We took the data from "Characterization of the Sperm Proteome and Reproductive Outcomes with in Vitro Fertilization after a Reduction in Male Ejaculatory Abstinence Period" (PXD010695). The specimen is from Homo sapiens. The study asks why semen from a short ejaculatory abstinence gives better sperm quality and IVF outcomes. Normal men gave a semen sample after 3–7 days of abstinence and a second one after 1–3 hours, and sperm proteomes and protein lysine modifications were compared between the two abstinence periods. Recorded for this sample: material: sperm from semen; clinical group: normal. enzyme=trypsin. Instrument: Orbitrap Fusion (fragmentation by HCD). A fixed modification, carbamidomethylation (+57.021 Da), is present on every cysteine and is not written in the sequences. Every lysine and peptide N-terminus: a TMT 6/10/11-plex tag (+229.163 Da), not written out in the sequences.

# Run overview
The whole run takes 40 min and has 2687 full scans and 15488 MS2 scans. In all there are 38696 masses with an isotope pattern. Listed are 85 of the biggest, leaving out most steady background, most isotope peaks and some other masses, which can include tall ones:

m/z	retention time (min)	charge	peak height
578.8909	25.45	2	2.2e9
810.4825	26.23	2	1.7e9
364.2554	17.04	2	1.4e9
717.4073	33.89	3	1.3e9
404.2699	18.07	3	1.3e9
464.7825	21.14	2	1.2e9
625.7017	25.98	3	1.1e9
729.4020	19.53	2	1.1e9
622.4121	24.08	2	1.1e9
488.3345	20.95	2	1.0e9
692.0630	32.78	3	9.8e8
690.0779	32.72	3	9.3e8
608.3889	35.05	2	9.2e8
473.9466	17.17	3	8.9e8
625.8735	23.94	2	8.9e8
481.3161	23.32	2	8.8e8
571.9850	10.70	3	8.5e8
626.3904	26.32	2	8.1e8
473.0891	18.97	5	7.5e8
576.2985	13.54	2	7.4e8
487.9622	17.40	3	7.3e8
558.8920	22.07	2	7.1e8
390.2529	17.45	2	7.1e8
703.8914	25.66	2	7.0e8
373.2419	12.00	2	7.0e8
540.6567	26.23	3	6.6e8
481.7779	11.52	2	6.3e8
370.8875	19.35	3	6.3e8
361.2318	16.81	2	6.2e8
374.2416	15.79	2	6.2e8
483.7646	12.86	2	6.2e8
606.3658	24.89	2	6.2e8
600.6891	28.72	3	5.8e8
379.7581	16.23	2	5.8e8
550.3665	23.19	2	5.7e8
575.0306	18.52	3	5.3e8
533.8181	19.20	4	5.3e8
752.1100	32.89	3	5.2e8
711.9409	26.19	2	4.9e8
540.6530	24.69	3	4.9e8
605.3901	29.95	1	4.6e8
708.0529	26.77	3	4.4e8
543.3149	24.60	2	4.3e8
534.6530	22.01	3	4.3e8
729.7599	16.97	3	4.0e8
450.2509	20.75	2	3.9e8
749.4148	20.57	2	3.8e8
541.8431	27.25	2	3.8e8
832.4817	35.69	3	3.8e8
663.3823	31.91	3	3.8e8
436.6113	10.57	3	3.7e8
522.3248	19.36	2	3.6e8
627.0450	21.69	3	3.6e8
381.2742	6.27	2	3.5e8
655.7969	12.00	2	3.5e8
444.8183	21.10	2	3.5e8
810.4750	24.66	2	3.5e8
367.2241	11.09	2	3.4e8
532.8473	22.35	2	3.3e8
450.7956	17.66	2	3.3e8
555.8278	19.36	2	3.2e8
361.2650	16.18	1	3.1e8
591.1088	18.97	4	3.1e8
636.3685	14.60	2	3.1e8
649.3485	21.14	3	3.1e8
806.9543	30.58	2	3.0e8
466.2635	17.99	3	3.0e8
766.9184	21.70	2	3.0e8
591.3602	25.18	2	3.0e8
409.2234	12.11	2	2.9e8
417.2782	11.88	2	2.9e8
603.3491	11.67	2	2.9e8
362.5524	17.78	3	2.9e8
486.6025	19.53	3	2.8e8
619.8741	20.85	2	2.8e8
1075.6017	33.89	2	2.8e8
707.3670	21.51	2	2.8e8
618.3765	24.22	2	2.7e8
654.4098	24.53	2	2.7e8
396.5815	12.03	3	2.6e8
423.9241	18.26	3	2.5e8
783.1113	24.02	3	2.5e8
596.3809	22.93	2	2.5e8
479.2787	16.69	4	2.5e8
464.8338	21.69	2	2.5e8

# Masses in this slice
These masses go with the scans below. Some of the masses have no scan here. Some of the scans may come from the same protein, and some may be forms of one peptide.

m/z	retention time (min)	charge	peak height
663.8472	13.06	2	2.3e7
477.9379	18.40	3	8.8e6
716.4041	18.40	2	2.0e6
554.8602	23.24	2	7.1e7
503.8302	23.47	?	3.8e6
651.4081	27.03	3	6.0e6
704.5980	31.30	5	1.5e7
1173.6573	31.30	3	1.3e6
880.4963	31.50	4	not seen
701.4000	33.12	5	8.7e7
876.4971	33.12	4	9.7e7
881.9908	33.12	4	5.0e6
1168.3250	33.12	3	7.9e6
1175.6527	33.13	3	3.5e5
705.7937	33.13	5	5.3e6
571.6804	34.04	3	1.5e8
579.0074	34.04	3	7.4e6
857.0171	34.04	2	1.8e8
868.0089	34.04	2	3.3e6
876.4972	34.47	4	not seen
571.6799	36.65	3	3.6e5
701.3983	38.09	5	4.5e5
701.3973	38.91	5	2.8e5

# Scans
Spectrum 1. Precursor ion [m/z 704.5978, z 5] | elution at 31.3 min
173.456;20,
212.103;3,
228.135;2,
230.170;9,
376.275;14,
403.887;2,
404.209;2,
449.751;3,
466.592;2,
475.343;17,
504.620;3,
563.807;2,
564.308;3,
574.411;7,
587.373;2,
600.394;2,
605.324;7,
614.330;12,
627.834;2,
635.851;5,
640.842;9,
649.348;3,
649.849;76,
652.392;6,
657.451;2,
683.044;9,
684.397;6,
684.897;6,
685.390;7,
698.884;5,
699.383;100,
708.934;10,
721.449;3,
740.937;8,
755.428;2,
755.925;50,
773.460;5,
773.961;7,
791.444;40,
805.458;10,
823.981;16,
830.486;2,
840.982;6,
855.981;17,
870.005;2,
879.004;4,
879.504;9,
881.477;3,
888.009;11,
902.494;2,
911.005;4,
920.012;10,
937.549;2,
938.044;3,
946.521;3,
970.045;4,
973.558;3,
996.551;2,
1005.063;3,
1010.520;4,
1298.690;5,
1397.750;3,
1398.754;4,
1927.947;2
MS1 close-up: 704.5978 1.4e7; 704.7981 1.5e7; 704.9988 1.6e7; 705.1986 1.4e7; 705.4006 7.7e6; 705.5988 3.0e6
What each peak is:
- y1 +K, 376.275
- y2 +V, 475.343
- y3 +V, 574.411
- y4 +M(ox), 721.449
- y5 +C, 881.477
- y6 +E, 1010.520
- y7++ +K, 684.397
- y8++ +L, 740.937
- y9++ +E, 805.458
- y10++ +T, 855.981
- y11++ +Q, 920.012
- y13++ +AV, 1005.063
- b6++, 449.751
- b8++ +EV, 563.807
- b9++ +T, 614.330
- b10 +A, 1298.690
- b10++, 649.849
- b11 +V, 1397.750
- b11++, 699.383
- b12++ +L, 755.925
- b13++ +A, 791.444
- b14++ +V, 840.982
- y4-CH4SO, 657.451
- y8-CH4SO++, 708.934
- y9-CH4SO++, 773.460
- y10-CH4SO++, 823.981
- y11-CH4SO++, 888.009
- y11-H2O++, 911.005
- y13-NH3++, 996.551
- b4-NH3, 652.392
- b9-H2O++, 605.324
- b10-H2O++, 640.842
- b16-H2O++, 946.521
- internal-PN, 212.103
- internal-VQ, 228.135
- internal-ELK, 600.394
- cleaved tag, 230.170
- b8++ iso1, 564.308
- y7++ iso1, 684.897
- y9-CH4SO++ iso1, 773.961
- b11 iso1, 1398.754
Sequence: SVRPNDEVTAVLAVQTELKECM(ox)VVK
Chance of being right: 99%
Alternatives: none found
From: Prolactin-inducible protein (PIP, P12273)

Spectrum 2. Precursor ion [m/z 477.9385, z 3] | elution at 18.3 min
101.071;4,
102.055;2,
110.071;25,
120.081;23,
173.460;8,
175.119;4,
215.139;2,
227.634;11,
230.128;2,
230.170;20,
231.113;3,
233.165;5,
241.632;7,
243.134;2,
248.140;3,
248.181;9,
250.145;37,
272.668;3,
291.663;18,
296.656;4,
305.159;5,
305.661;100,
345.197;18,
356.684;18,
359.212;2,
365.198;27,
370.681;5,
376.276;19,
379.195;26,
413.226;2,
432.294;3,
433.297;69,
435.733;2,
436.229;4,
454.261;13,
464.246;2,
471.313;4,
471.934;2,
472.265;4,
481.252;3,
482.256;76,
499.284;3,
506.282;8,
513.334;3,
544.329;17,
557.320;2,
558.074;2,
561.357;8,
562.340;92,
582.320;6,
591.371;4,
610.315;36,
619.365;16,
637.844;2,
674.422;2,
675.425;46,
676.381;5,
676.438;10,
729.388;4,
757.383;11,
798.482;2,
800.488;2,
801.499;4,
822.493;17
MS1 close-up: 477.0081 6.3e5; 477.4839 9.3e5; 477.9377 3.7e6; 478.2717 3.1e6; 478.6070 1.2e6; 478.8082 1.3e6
What each peak is:
- y1 +K, 376.276
- y2 +G, 433.297
- y3 +E, 562.340
- y4 +L, 675.425
- y5 +F, 822.493
- b1 +D, 345.197
- b2 +H, 482.256
- b2++, 241.632
- b3 +Q, 610.315
- b3++, 305.661
- b4 +F, 757.383
- b4++, 379.195
- b5++ +L, 435.733
- y3-H2O, 544.329
- y3-H2O++, 272.668
- b2-H2O, 464.246
- b3-H2O++, 296.656
- b4-NH3++, 370.681
- a2, 454.261
- a3, 582.320
- a4, 729.388
- precursor-H2O+++, 471.934
- precursor-NH3+++, 472.265
- internal-LE-CO, 215.139
- internal-LE, 243.134
- immonium Q, 101.071
- immonium E, 102.055
- immonium H, 110.071
- immonium F, 120.081
- cleaved tag, 230.170
Sequence: DHQFLEGK
Chance of being right: 99%
Alternatives: none found
From: NudC domain-containing protein 1 (NUDCD1, Q96RS6)

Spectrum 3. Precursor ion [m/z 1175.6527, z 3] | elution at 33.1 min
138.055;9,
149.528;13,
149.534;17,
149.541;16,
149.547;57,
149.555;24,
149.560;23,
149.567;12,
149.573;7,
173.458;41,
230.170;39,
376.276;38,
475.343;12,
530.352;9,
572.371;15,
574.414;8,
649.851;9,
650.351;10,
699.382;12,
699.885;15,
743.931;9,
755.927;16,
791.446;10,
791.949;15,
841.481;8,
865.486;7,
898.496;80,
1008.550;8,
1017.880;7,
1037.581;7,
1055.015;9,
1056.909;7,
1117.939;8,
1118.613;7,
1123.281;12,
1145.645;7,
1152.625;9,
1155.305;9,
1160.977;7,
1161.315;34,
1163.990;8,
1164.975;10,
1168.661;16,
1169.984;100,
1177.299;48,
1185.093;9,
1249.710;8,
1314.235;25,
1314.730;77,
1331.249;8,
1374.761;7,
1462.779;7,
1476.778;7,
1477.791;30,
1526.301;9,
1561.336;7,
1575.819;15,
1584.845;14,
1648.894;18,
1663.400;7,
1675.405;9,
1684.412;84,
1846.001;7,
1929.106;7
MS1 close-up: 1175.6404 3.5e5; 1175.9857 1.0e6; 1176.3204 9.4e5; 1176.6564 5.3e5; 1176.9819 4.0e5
Compared with scan 1, the neutral mass is about 5.98 Da heavier. Recurring here: that scan's b10++, b11++, b12++, b13++, y1, y2 and y3. Shifted by that mass, divided by the ion's charge: scan 1's y8++ to 743.931.
What each peak is:
- y1 +K, 376.276
- y2 +V, 475.343
- y3 +V, 574.414
- y5 +CM, 865.486
- y8++ +LKE(na), 743.931
- y18++, 1249.710
- y19++ +E, 1314.235
- b3 +SVR, 572.371
- b6 +PND, 898.496
- b10++, 649.851
- b11++ +V, 699.382
- b12++ +L, 755.927
- b13++ +A, 791.446
- precursor-NH3+++, 1169.984
- cleaved tag, 230.170
- b10++ iso1, 650.351
- b11++ iso1, 699.885
- b13++ iso1, 791.949
Sequence: SVRPNDEVTAVLAVQTELKECMVVK + a sodium ion in place of a proton (+21.982 Da) (site open)
Chance of being right: 90%
Alternatives: none found
From: Prolactin-inducible protein (PIP, P12273)

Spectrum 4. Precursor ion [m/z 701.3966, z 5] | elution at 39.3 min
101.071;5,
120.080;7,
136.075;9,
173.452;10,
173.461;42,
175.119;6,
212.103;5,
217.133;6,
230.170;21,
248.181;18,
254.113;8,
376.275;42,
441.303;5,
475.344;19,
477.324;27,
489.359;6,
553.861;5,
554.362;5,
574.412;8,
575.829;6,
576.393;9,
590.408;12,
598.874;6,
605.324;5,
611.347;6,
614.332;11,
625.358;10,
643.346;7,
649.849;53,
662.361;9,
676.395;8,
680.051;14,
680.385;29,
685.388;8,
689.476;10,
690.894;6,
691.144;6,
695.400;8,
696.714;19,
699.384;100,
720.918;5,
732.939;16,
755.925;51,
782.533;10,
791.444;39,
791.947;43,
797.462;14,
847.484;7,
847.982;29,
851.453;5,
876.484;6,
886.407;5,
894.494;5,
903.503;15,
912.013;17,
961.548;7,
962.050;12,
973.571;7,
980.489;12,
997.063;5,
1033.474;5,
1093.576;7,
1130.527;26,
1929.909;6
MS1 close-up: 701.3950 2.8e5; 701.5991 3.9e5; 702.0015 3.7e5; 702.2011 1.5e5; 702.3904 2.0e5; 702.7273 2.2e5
Against scan 1, the neutral mass is about 16.01 Da lighter. Recurring here: that scan's b9++, b10++, b11++, b12++, b13++, y1, y2 and y3. Shifted by that mass, divided by the ion's charge: that scan's y7++ to 676.395, y8++ to 732.939, y9++ to 797.462, y10++ to 847.982, y11++ to 912.013.
What each peak is:
- y1 +K, 376.275
- y2 +V, 475.344
- y3 +V, 574.412
- y7++, 676.395
- y8++ +L, 732.939
- y9++ +E, 797.462
- y10++ +T, 847.982
- y11++ +Q, 912.013
- y12++ +V, 961.548
- y13++ +A, 997.063
- b9++, 614.332
- b10++ +A, 649.849
- b11++ +V, 699.384
- b12++ +L, 755.925
- b13++ +A, 791.444
- y11-NH3++, 903.503
- b3-H2O, 554.362
- b9-H2O++, 605.324
- internal-PN, 212.103
- immonium Q, 101.071
- cleaved tag, 230.170
- b13++ iso1, 791.947
- y12++ iso1, 962.050
Sequence: SVRPNDEVTAVLAVQTELKECMVVK
Chance of being right: 99%
Alternatives: none found
From: Prolactin-inducible protein (PIP, P12273)

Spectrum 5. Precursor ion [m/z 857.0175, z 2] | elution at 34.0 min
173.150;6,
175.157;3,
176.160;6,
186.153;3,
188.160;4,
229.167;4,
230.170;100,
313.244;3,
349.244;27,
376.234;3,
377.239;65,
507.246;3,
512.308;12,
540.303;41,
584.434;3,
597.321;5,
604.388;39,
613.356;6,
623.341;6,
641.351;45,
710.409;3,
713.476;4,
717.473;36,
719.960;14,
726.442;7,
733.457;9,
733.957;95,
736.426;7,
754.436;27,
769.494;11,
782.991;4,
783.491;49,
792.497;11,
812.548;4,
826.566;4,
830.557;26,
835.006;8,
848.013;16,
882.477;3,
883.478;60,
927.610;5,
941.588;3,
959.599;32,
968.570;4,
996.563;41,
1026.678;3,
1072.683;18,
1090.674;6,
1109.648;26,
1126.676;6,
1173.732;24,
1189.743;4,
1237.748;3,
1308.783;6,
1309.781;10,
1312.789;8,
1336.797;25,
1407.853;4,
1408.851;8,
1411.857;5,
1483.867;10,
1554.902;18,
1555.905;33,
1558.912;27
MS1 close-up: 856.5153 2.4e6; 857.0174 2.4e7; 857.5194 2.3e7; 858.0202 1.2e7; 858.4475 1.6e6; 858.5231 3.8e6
What each peak is:
- y3 +KVE, 604.388
- y4 +L, 717.473
- y5 +I, 830.557
- y6 +E, 959.599
- y7 +I, 1072.683
- y8 +T, 1173.732
- y9 +Y, 1336.797
- b1 +F, 377.239
- b2 +Y, 540.303
- b3 +T, 641.351
- b4 +I, 754.436
- b5 +E, 883.478
- b6 +I, 996.563
- b7 +L, 1109.648
- b8++ +K, 733.957
- b9++ +V, 783.491
- y5-H2O, 812.548
- y6-H2O, 941.588
- b3-H2O, 623.341
- b4-H2O, 736.426
- a1, 349.244
- a2, 512.308
- a3, 613.356
- a4, 726.442
- a6, 968.570
- precursor-H2O++, 848.013
- internal-YTIE, 507.246
- internal-ILK, 584.434
- internal-EILK, 713.476
- cleaved tag, 230.170
Sequence: FYTIEILKVE
Chance of being right: 99%
Alternatives: none found
From: Prolactin-inducible protein (PIP, P12273)

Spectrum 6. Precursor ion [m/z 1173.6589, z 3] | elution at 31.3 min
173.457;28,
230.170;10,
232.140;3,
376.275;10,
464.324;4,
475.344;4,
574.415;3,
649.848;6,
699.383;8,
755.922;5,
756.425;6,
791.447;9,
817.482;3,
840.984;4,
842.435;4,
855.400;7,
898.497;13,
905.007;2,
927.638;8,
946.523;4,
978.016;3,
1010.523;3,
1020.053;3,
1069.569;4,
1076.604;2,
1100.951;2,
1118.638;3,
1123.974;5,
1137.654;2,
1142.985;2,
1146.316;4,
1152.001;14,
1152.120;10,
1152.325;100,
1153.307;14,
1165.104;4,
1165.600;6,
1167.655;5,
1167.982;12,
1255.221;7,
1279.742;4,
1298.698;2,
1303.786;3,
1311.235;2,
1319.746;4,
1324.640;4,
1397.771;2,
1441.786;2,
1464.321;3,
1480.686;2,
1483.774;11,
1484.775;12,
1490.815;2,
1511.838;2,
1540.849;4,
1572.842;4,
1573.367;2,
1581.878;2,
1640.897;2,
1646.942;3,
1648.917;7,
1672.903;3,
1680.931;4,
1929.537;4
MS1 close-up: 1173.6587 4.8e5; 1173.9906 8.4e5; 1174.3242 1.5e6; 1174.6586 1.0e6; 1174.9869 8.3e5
The same neutral mass as scan 1, in a different charge state and at about the same time. Shared peaks include scan 1's b11++, b12++, b13++, b14++, y1, y2, y3 and y6.
What each peak is:
- y1 +K, 376.275
- y2 +V, 475.344
- y3 +V, 574.415
- y6 +ECM(ox), 1010.523
- y19++, 1311.235
- b6, 898.497
- b10, 1298.698
- b10++, 649.848
- b11 +V, 1397.771
- b11++, 699.383
- b12++ +L, 755.922
- b13 +A, 1581.878
- b13++, 791.447
- b14 +V, 1680.931
- b14++, 840.984
- b15++ +Q, 905.007
- b17++ +TE, 1020.053
- b18++ +L, 1076.604
- b19++ +K, 1255.221
- b20++ +E, 1319.746
- y5-CH4SO, 817.482
- y7-CH4SO, 1303.786
- y16-H2O++, 1137.654
- b16-H2O++, 946.523
- precursor-CH4SO+++, 1152.325
- precursor-H2O+++, 1167.655
- precursor-NH3+++, 1167.982
- cleaved tag, 230.170
- b12++ iso1, 756.425
Sequence: SVRPNDEVTAVLAVQTELKECM(ox)VVK
Chance of being right: 99%
Alternatives: none found
From: Prolactin-inducible protein (PIP, P12273)

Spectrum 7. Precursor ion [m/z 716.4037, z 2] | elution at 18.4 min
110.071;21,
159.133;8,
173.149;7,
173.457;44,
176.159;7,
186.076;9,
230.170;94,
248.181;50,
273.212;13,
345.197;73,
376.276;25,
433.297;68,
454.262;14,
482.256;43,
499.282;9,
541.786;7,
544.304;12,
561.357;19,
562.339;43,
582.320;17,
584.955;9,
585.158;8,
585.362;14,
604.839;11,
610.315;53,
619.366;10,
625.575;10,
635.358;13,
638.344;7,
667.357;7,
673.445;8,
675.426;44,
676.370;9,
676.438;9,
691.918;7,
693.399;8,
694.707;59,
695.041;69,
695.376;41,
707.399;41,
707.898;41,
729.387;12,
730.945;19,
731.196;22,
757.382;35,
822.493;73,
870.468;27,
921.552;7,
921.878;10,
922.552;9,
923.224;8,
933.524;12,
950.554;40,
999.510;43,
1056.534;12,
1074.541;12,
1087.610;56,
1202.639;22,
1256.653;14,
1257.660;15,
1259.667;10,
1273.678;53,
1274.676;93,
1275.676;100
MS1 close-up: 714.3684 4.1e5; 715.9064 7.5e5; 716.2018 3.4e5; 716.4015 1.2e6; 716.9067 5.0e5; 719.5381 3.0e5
Same neutral mass as scan 2, at another charge and at about the same time. Shared peaks include scan 2's b2, b3, b4, y1, y2, y3, y4 and y5.
What each peak is:
- y1 +K, 376.276
- y2 +G, 433.297
- y3 +E, 562.339
- y4 +L, 675.426
- y5 +F, 822.493
- y6 +Q, 950.554
- y7 +H, 1087.610
- y7++, 544.304
- b1 +D, 345.197
- b2 +H, 482.256
- b3 +Q, 610.315
- b4 +F, 757.382
- b5 +L, 870.468
- b6 +E, 999.510
- b7 +G, 1056.534
- y6-NH3, 933.524
- a2, 454.262
- a3, 582.320
- a4, 729.387
- precursor-H2O++, 707.399
- immonium H, 110.071
- cleaved tag, 230.170
- precursor-H2O++ iso1, 707.898
Sequence: DHQFLEGK
Chance of being right: 99%
Alternatives: none found
From: NudC domain-containing protein 1 (NUDCD1, Q96RS6)

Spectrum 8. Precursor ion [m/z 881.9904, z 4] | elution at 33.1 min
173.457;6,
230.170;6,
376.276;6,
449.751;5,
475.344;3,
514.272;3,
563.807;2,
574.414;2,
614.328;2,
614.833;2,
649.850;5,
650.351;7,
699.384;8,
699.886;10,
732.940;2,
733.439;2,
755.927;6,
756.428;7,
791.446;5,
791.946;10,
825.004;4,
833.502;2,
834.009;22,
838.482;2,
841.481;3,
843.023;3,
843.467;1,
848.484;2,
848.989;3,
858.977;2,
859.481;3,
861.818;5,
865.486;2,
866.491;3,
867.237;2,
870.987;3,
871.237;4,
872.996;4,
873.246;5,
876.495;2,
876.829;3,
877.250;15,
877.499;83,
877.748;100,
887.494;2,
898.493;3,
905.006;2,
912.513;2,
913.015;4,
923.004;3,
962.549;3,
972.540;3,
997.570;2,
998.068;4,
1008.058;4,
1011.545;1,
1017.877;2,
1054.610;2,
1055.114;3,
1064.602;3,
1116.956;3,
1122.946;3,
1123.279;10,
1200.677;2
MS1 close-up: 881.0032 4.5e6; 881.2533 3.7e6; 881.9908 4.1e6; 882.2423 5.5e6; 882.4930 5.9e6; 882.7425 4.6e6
The same neutral mass as scan 3, at another charge and at about the same time. A modification may sit on another residue here, which would move the fragments between the two sites. Recurring here: scan 3's b10++, b11++, b12++, b13++, y1, y2, y3 and y5.
What each peak is:
- y1 +K, 376.276
- y2 +V, 475.344
- y3 +V, 574.414
- y5 +CM, 865.486
- y8++ +LKE, 732.940
- y10++ +TE(na), 858.977
- y11++ +Q, 923.004
- y12++ +V, 972.540
- y13++ +A, 1008.058
- y14++ +L, 1064.602
- y19+++, 876.495
- b6, 898.493
- b6++, 449.751
- b7++ +E, 514.272
- b8++ +V, 563.807
- b9++ +T, 614.328
- b10++ +A, 649.850
- b11++ +V, 699.384
- b12++ +L, 755.927
- b13++ +A, 791.446
- b15++ +VQ, 905.006
- b20+++, 887.494
- cleaved tag, 230.170
- b9++ iso1, 614.833
- b10++ iso1, 650.351
- b11++ iso1, 699.886
- y8++ iso1, 733.439
- b12++ iso1, 756.428
- b13++ iso1, 791.946
- y10++ iso1, 859.481
- y19+++ iso1, 876.829
Sequence: SVRPNDEVTAVLAVQTELKECMVVK, carrying a sodium ion in place of a proton (+21.982 Da) at an undetermined site
Chance of being right: 90%
Alternatives: none found
From: Prolactin-inducible protein (PIP, P12273)

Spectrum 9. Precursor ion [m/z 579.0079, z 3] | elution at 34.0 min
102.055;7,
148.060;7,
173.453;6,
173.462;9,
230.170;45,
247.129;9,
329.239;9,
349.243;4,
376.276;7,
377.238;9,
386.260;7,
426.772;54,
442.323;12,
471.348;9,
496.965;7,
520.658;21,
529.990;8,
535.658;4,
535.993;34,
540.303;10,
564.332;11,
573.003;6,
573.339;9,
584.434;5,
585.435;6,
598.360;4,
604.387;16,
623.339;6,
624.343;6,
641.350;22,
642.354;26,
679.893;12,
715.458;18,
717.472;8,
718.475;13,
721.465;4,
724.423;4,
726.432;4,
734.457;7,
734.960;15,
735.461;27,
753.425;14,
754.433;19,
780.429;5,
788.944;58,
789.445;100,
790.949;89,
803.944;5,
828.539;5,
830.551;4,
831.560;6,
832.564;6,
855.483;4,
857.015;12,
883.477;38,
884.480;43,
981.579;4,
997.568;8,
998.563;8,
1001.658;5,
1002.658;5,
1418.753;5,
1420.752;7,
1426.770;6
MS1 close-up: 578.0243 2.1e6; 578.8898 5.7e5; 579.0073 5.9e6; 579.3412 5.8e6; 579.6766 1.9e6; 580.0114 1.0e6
Compared with scan 5, this peptide measures about 21.98 Da heavier. Shared peaks include that scan's b1, b2, b3, b4, y3, y4 and y5. Moved by the same mass: that scan's y6 to 981.579.
What each peak is:
- y1 +E, 148.060
- y2 +V, 247.129
- y3 +K, 604.387
- y4 +L, 717.472
- y5 +I, 830.551
- y6 +E(na), 981.579
- y8++ +TI, 598.360
- y9++ +Y, 679.893
- b1 +F, 377.238
- b2 +Y, 540.303
- b3 +T, 641.350
- b4 +I, 754.433
- b3-H2O, 623.339
- a1, 349.243
- precursor-H2O+++, 573.003
- immonium E, 102.055
- cleaved tag, 230.170
- precursor-H2O+++ iso1, 573.339
Sequence: FYTIEILKVE and a sodium ion in place of a proton (+21.982 Da), position not fixed by the fragments
Chance of being right: 90%
Alternatives: none found
From: Prolactin-inducible protein (PIP, P12273)

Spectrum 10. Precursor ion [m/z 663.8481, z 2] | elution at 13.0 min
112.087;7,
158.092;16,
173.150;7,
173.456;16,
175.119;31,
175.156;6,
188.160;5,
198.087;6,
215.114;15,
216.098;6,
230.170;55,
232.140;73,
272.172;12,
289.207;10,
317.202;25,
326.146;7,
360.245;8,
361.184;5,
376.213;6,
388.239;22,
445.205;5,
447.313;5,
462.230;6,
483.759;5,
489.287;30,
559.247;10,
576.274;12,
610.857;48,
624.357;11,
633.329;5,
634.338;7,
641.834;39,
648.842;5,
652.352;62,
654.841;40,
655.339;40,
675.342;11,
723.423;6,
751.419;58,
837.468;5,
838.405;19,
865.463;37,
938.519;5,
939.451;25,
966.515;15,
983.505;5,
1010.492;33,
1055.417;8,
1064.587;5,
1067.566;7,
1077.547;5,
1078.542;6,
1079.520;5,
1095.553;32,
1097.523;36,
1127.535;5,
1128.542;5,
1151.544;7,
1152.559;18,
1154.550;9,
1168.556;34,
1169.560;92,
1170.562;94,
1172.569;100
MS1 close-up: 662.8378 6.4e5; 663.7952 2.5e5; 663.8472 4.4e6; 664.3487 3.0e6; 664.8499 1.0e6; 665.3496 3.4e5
What each peak is:
- y1 +R, 175.119
- y2 +G, 232.140
- y3 +E, 361.184
- y4 +T, 462.230
- y5 +N, 576.274
- y6 +V, 675.342
- y7 +Y, 838.405
- y8 +T, 939.451
- y9 +A, 1010.492
- b1 +S, 317.202
- b2 +A, 388.239
- b3 +T, 489.287
- b4 +Y, 652.352
- b5 +V, 751.419
- b6 +N, 865.463
- b7 +T, 966.515
- b8 +E, 1095.553
- y1-NH3, 158.092
- y2-NH3, 215.114
- y4-NH3, 445.205
- y5-NH3, 559.247
- b4-H2O, 634.338
- b8-H2O, 1077.547
- a1, 289.207
- a2, 360.245
- a4, 624.357
- a5, 723.423
- a6, 837.468
- a7, 938.519
- precursor-H2O++, 654.841
- precursor-NH3++, 655.339
- internal-NT-H2O, 198.087
- internal-NT, 216.098
- immonium R-NH3, 112.087
- cleaved tag, 230.170
- b8-H2O iso1, 1078.542
Sequence: SATYVNTEGR
Chance of being right: 99%
Alternatives: none found
From: NADH-ubiquinone oxidoreductase 75 kDa subunit, mitochondrial (NDUFS1, P28331)

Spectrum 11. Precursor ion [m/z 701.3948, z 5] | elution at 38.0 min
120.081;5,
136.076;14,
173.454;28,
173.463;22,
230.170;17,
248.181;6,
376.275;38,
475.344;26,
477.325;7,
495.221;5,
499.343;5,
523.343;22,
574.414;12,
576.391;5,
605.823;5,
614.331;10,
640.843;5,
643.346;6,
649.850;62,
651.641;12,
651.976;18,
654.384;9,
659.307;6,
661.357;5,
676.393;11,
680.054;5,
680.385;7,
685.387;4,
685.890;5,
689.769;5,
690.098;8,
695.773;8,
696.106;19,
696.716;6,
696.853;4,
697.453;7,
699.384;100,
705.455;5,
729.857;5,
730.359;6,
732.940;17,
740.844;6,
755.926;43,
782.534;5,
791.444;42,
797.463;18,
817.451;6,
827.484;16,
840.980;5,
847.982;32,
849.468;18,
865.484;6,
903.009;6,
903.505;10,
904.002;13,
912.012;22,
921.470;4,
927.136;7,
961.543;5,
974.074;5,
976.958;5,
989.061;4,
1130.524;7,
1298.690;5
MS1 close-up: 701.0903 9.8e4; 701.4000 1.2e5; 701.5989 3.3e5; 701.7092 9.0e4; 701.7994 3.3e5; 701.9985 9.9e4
Same precursor as scan 4. Shared peaks include that scan's y2, y3, y7++, y8++, y9++, y10++, y11++ and y12++.
What each peak is:
- y1 +K, 376.275
- y2 +V, 475.344
- y3 +V, 574.414
- y4 +M, 705.455
- y5 +C, 865.484
- y7++ +KE, 676.393
- y8++ +L, 732.940
- y9++ +E, 797.463
- y10++ +T, 847.982
- y11++ +Q, 912.012
- y12++ +V, 961.543
- b9++, 614.331
- b10 +A, 1298.690
- b10++, 649.850
- b11++ +V, 699.384
- b12++ +L, 755.926
- b13++ +A, 791.444
- b14++ +V, 840.980
- y11-H2O++, 903.009
- y11-NH3++, 903.505
- b9-NH3++, 605.823
- b10-H2O++, 640.843
- cleaved tag, 230.170
- y11-NH3++ iso1, 904.002
Sequence: SVRPNDEVTAVLAVQTELKECMVVK
Chance of being right: 90%
Alternatives: none found
From: Prolactin-inducible protein (PIP, P12273)

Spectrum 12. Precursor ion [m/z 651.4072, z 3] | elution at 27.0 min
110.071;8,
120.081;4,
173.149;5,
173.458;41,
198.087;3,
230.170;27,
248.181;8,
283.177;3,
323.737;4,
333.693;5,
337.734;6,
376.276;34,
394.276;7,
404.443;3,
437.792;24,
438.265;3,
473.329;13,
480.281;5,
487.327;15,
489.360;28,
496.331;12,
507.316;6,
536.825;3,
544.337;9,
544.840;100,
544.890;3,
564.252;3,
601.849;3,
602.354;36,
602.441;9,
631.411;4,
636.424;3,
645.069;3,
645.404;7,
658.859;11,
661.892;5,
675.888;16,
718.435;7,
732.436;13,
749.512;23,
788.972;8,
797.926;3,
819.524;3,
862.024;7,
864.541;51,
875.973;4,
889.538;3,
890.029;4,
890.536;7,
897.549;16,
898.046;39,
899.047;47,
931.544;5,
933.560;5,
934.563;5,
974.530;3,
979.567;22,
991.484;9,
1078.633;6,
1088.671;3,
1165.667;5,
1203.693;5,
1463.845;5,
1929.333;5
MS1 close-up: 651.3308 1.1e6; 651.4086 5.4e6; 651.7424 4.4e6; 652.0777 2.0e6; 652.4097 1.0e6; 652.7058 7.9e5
What each peak is:
- y1 +K, 376.276
- y2 +I, 489.360
- y3 +I, 602.441
- y4 +F, 749.512
- y5 +D, 864.541
- y6 +N(deam), 979.567
- y7 +V, 1078.633
- y8 +S, 1165.667
- b2++ +SK, 337.734
- b3++ +I, 394.276
- b4++ +S, 437.792
- b5++ +V, 487.327
- b6 +N(deam), 1088.671
- b6++, 544.840
- b7 +D, 1203.693
- b7++, 602.354
- b8++ +F, 675.888
- b9 +I, 1463.845
- b9++, 732.436
- b10++ +I, 788.972
- precursor-H2O+++, 645.404
- immonium F, 120.081
- cleaved tag, 230.170
Sequence: SKISVN(deam)DFIIK
Chance of being right: 99%
Alternatives: none found
From: Dihydrolipoyllysine-residue acetyltransferase component of pyruvate dehydrogenase complex, mitochondrial (DLAT, P10515)

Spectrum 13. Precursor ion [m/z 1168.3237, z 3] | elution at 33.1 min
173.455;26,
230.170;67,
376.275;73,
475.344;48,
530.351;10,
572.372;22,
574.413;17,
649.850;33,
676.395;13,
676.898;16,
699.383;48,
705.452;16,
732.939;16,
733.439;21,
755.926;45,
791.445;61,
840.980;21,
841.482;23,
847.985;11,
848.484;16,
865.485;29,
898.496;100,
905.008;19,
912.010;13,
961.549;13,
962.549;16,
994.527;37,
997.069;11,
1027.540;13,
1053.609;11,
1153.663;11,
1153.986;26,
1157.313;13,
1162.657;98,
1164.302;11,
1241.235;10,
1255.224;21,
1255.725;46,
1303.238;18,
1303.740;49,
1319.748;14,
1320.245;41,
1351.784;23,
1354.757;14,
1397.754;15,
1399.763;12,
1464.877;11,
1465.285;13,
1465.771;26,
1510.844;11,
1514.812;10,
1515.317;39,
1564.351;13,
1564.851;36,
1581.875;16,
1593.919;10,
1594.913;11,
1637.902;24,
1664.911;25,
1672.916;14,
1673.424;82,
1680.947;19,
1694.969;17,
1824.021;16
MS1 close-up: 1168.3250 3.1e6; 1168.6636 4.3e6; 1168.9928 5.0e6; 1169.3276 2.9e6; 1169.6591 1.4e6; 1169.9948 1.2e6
Same neutral mass as scan 4, in a different charge state, but 6 min earlier. Shared peaks include scan 4's y2, y3, y7++, y8++, y10++, y11++, y12++ and y13++.
What each peak is:
- y1 +K, 376.275
- y2 +V, 475.344
- y3 +V, 574.413
- y4 +M, 705.452
- y5 +C, 865.485
- y6 +E, 994.527
- y7 +K, 1351.784
- y7++, 676.395
- y8 +L, 1464.877
- y8++, 732.939
- y9 +E, 1593.919
- y10 +T, 1694.969
- y10++, 847.985
- y11++ +Q, 912.010
- y12++ +V, 961.549
- y13++ +A, 997.069
- y14++ +L, 1053.609
- y19++, 1303.238
- b3 +SVR, 572.372
- b6 +PND, 898.496
- b7 +E, 1027.540
- b10++ +VTA, 649.850
- b11 +V, 1397.754
- b11++, 699.383
- b12 +L, 1510.844
- b12++, 755.926
- b13 +A, 1581.875
- b13++, 791.445
- b14 +V, 1680.947
- b14++, 840.980
- b15++ +Q, 905.008
- b19++, 1255.224
- b20++ +E, 1319.748
- b21++ +C, 1399.763
- b22++ +M, 1465.285
- b23++ +V, 1514.812
- b24++ +V, 1564.351
- b13-NH3, 1564.851
- precursor-NH3+++, 1162.657
- cleaved tag, 230.170
- y7++ iso1, 676.898
- y8++ iso1, 733.439
- b14++ iso1, 841.482
- y10++ iso1, 848.484
- b19++ iso1, 1255.725
- y19++ iso1, 1303.740
- b20++ iso1, 1320.245
- y9 iso1, 1594.913
Sequence: SVRPNDEVTAVLAVQTELKECMVVK
Chance of being right: 99%
Alternatives: none found
From: Prolactin-inducible protein (PIP, P12273)

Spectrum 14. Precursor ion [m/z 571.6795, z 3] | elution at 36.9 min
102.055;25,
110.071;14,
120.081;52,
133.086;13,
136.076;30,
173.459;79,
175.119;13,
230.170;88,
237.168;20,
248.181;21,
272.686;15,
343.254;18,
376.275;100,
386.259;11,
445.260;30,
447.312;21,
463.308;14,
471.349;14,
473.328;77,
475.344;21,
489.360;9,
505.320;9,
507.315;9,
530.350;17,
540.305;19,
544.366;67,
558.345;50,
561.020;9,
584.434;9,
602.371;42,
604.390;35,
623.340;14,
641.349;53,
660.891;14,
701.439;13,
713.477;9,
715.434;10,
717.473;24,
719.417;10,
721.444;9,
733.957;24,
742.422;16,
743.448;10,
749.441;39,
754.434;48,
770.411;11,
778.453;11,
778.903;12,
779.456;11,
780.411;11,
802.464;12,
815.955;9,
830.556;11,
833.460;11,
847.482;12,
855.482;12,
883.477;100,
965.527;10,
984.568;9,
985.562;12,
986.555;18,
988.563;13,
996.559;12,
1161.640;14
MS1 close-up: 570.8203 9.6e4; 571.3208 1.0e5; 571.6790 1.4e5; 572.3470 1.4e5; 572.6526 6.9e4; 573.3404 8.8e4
Same neutral mass as scan 5, in a different charge state, but 3 min later. The peaks in common include scan 5's b3, b4, b5, b6, b8++, y3, y4 and y5.
What each peak is:
- y3 +KVE, 604.390
- y4 +L, 717.473
- y5 +I, 830.556
- b2 +FY, 540.305
- b3 +T, 641.349
- b4 +I, 754.434
- b5 +E, 883.477
- b6 +I, 996.559
- b8++ +LK, 733.957
- b3-H2O, 623.340
- a5, 855.482
- internal-ILK, 584.434
- internal-EILK, 713.477
- immonium E, 102.055
- immonium F, 120.081
- immonium Y, 136.076
- cleaved tag, 230.170
Sequence: FYTIEILKVE
Chance of being right: 99%
Alternatives: none found
From: Prolactin-inducible protein (PIP, P12273)

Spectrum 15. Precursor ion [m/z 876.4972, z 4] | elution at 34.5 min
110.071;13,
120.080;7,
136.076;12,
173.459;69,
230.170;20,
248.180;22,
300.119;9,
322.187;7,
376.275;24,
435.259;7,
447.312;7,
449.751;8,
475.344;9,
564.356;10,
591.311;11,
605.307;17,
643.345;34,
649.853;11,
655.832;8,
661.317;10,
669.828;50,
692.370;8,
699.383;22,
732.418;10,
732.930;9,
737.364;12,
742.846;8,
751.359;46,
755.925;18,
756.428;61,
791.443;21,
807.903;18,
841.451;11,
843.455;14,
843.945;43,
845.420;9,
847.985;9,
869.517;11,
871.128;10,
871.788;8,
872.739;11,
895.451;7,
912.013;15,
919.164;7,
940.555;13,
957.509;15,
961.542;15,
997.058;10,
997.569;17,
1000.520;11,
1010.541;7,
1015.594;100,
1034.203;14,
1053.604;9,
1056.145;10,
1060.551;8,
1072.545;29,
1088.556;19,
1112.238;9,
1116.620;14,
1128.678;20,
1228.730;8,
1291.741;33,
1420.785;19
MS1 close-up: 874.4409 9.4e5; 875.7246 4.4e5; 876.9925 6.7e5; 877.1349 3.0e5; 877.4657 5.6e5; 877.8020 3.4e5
Same neutral mass as scan 13, in a different charge state. The peaks in common include that scan's b13++, y1, y2, y10++, y11++, y12++, y13++ and y14++.
What each peak is:
- y1 +K, 376.275
- y2 +V, 475.344
- y10++, 847.985
- y11++ +Q, 912.013
- y12++ +V, 961.542
- y13++ +A, 997.058
- y14++ +L, 1053.604
- b6++, 449.751
- b10++, 649.853
- b11++ +V, 699.383
- b12++ +L, 755.925
- b13++ +A, 791.443
- cleaved tag, 230.170
Sequence: SVRPNDEVTAVLAVQTELKECMVVK
Chance of being right: 90%
Alternatives: none found
From: Prolactin-inducible protein (PIP, P12273)

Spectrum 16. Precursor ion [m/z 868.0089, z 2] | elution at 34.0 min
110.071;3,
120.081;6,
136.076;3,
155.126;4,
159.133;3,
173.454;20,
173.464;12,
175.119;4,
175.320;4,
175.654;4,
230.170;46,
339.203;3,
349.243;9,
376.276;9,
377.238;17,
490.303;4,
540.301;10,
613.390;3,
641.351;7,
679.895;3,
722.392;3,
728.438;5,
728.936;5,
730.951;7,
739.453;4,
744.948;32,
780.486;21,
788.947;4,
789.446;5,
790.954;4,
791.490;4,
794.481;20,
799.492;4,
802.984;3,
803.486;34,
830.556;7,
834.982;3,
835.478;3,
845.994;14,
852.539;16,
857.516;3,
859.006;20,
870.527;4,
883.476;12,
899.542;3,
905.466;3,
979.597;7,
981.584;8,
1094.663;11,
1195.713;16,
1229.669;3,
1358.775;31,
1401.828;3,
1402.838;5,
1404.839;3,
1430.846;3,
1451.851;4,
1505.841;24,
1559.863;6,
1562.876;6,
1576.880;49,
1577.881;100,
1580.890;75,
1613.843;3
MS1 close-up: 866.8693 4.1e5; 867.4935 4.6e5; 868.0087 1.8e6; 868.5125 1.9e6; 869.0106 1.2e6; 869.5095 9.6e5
What each peak is: -
Sequence: no confident match

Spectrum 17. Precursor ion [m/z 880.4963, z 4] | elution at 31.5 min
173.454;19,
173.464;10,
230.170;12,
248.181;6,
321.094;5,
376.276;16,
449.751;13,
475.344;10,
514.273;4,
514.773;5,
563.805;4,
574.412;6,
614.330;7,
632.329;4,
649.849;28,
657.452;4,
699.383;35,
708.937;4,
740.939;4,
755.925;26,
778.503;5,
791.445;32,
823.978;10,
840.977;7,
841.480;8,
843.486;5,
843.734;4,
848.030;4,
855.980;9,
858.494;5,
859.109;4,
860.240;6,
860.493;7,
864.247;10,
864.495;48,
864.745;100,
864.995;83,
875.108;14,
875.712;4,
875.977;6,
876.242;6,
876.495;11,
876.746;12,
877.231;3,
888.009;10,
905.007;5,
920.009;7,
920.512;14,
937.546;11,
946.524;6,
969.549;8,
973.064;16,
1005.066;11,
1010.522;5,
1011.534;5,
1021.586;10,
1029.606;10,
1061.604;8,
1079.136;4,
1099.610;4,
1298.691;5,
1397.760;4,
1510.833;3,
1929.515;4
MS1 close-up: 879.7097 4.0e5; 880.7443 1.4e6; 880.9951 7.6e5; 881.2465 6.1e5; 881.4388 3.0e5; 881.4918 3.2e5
Same neutral mass as scan 6, at another charge and at about the same time. Shared peaks include scan 6's b12++, b13++, b14++, b15++, y1, y2, y3 and y6.
What each peak is:
- y1 +K, 376.276
- y2 +V, 475.344
- y3 +V, 574.412
- y6 +ECM(ox), 1010.522
- y8++ +LK, 740.939
- y10++ +TE, 855.980
- y11++ +Q, 920.009
- y12++ +V, 969.549
- y13++ +A, 1005.066
- y14++ +L, 1061.604
- b6++, 449.751
- b7++ +E, 514.273
- b8++ +V, 563.805
- b9++ +T, 614.330
- b10 +A, 1298.691
- b10++, 649.849
- b11 +V, 1397.760
- b11++, 699.383
- b12 +L, 1510.833
- b12++, 755.925
- b13++ +A, 791.445
- b14++ +V, 840.977
- b15++ +Q, 905.007
- y4-CH4SO, 657.452
- y8-CH4SO++, 708.937
- y10-CH4SO++, 823.978
- y11-CH4SO++, 888.009
- y12-CH4SO++, 937.546
- y13-CH4SO++, 973.064
- y14-CH4SO++, 1029.606
- b16-H2O++, 946.524
- b17-NH3++, 1011.534
- precursor-CH4SO++++, 864.495
- precursor-NH3++++, 876.242
- cleaved tag, 230.170
- b7++ iso1, 514.773
- b14++ iso1, 841.480
- precursor-CH4SO++++ iso1, 864.745
- precursor-CH4SO++++ iso2, 864.995
- precursor-NH3++++ iso1, 876.495
- precursor-NH3++++ iso2, 876.746
- y11++ iso1, 920.512
Sequence: SVRPNDEVTAVLAVQTELKECM(ox)VVK
Chance of being right: 99%
Alternatives: none found
From: Prolactin-inducible protein (PIP, P12273)

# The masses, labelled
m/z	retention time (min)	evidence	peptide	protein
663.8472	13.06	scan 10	SATYVNTEGR	NDUFS1
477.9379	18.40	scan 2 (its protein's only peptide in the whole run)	DHQFLEGK	NUDCD1 (rests on one peptide)
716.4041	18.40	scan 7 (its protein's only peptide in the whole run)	DHQFLEGK	NUDCD1 (rests on one peptide)
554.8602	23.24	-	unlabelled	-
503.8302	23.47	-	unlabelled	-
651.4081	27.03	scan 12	SKISVN(deam)DFIIK	DLAT
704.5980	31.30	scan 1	SVRPNDEVTAVLAVQTELKECM(ox)VVK	PIP
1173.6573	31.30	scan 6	SVRPNDEVTAVLAVQTELKECM(ox)VVK	PIP
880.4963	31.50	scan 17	SVRPNDEVTAVLAVQTELKECM(ox)VVK	PIP
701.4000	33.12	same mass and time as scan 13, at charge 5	SVRPNDEVTAVLAVQTELKECMVVK	PIP
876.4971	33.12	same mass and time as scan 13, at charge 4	SVRPNDEVTAVLAVQTELKECMVVK	PIP
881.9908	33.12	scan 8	SVRPNDEVTAVLAVQTELKECMVVK and a sodium ion in place of a proton (+21.982 Da), position not fixed by the fragments	PIP
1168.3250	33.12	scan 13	SVRPNDEVTAVLAVQTELKECMVVK	PIP
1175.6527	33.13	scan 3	SVRPNDEVTAVLAVQTELKECMVVK with a sodium ion in place of a proton (+21.982 Da) (unlocalised)	PIP
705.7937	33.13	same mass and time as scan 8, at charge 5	SVRPNDEVTAVLAVQTELKECMVVK, carrying a sodium ion in place of a proton (+21.982 Da) at an undetermined site	PIP
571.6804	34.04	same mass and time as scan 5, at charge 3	FYTIEILKVE	PIP
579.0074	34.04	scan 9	FYTIEILKVE plus a sodium ion in place of a proton (+21.982 Da), site not determined	PIP
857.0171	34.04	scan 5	FYTIEILKVE	PIP
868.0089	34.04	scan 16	unlabelled	-
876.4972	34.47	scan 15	SVRPNDEVTAVLAVQTELKECMVVK	PIP
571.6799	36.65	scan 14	FYTIEILKVE	PIP
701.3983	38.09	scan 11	SVRPNDEVTAVLAVQTELKECMVVK	PIP
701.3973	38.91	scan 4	SVRPNDEVTAVLAVQTELKECMVVK	PIP

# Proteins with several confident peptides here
- Scans 1, 3, 4, 5, 6, 8, 9, 11, 13, 14, 15 and 17: 2 peptides of Prolactin-inducible protein (PIP, P12273). These scans cover residues 45-69 and 137-146 of its 146 residues.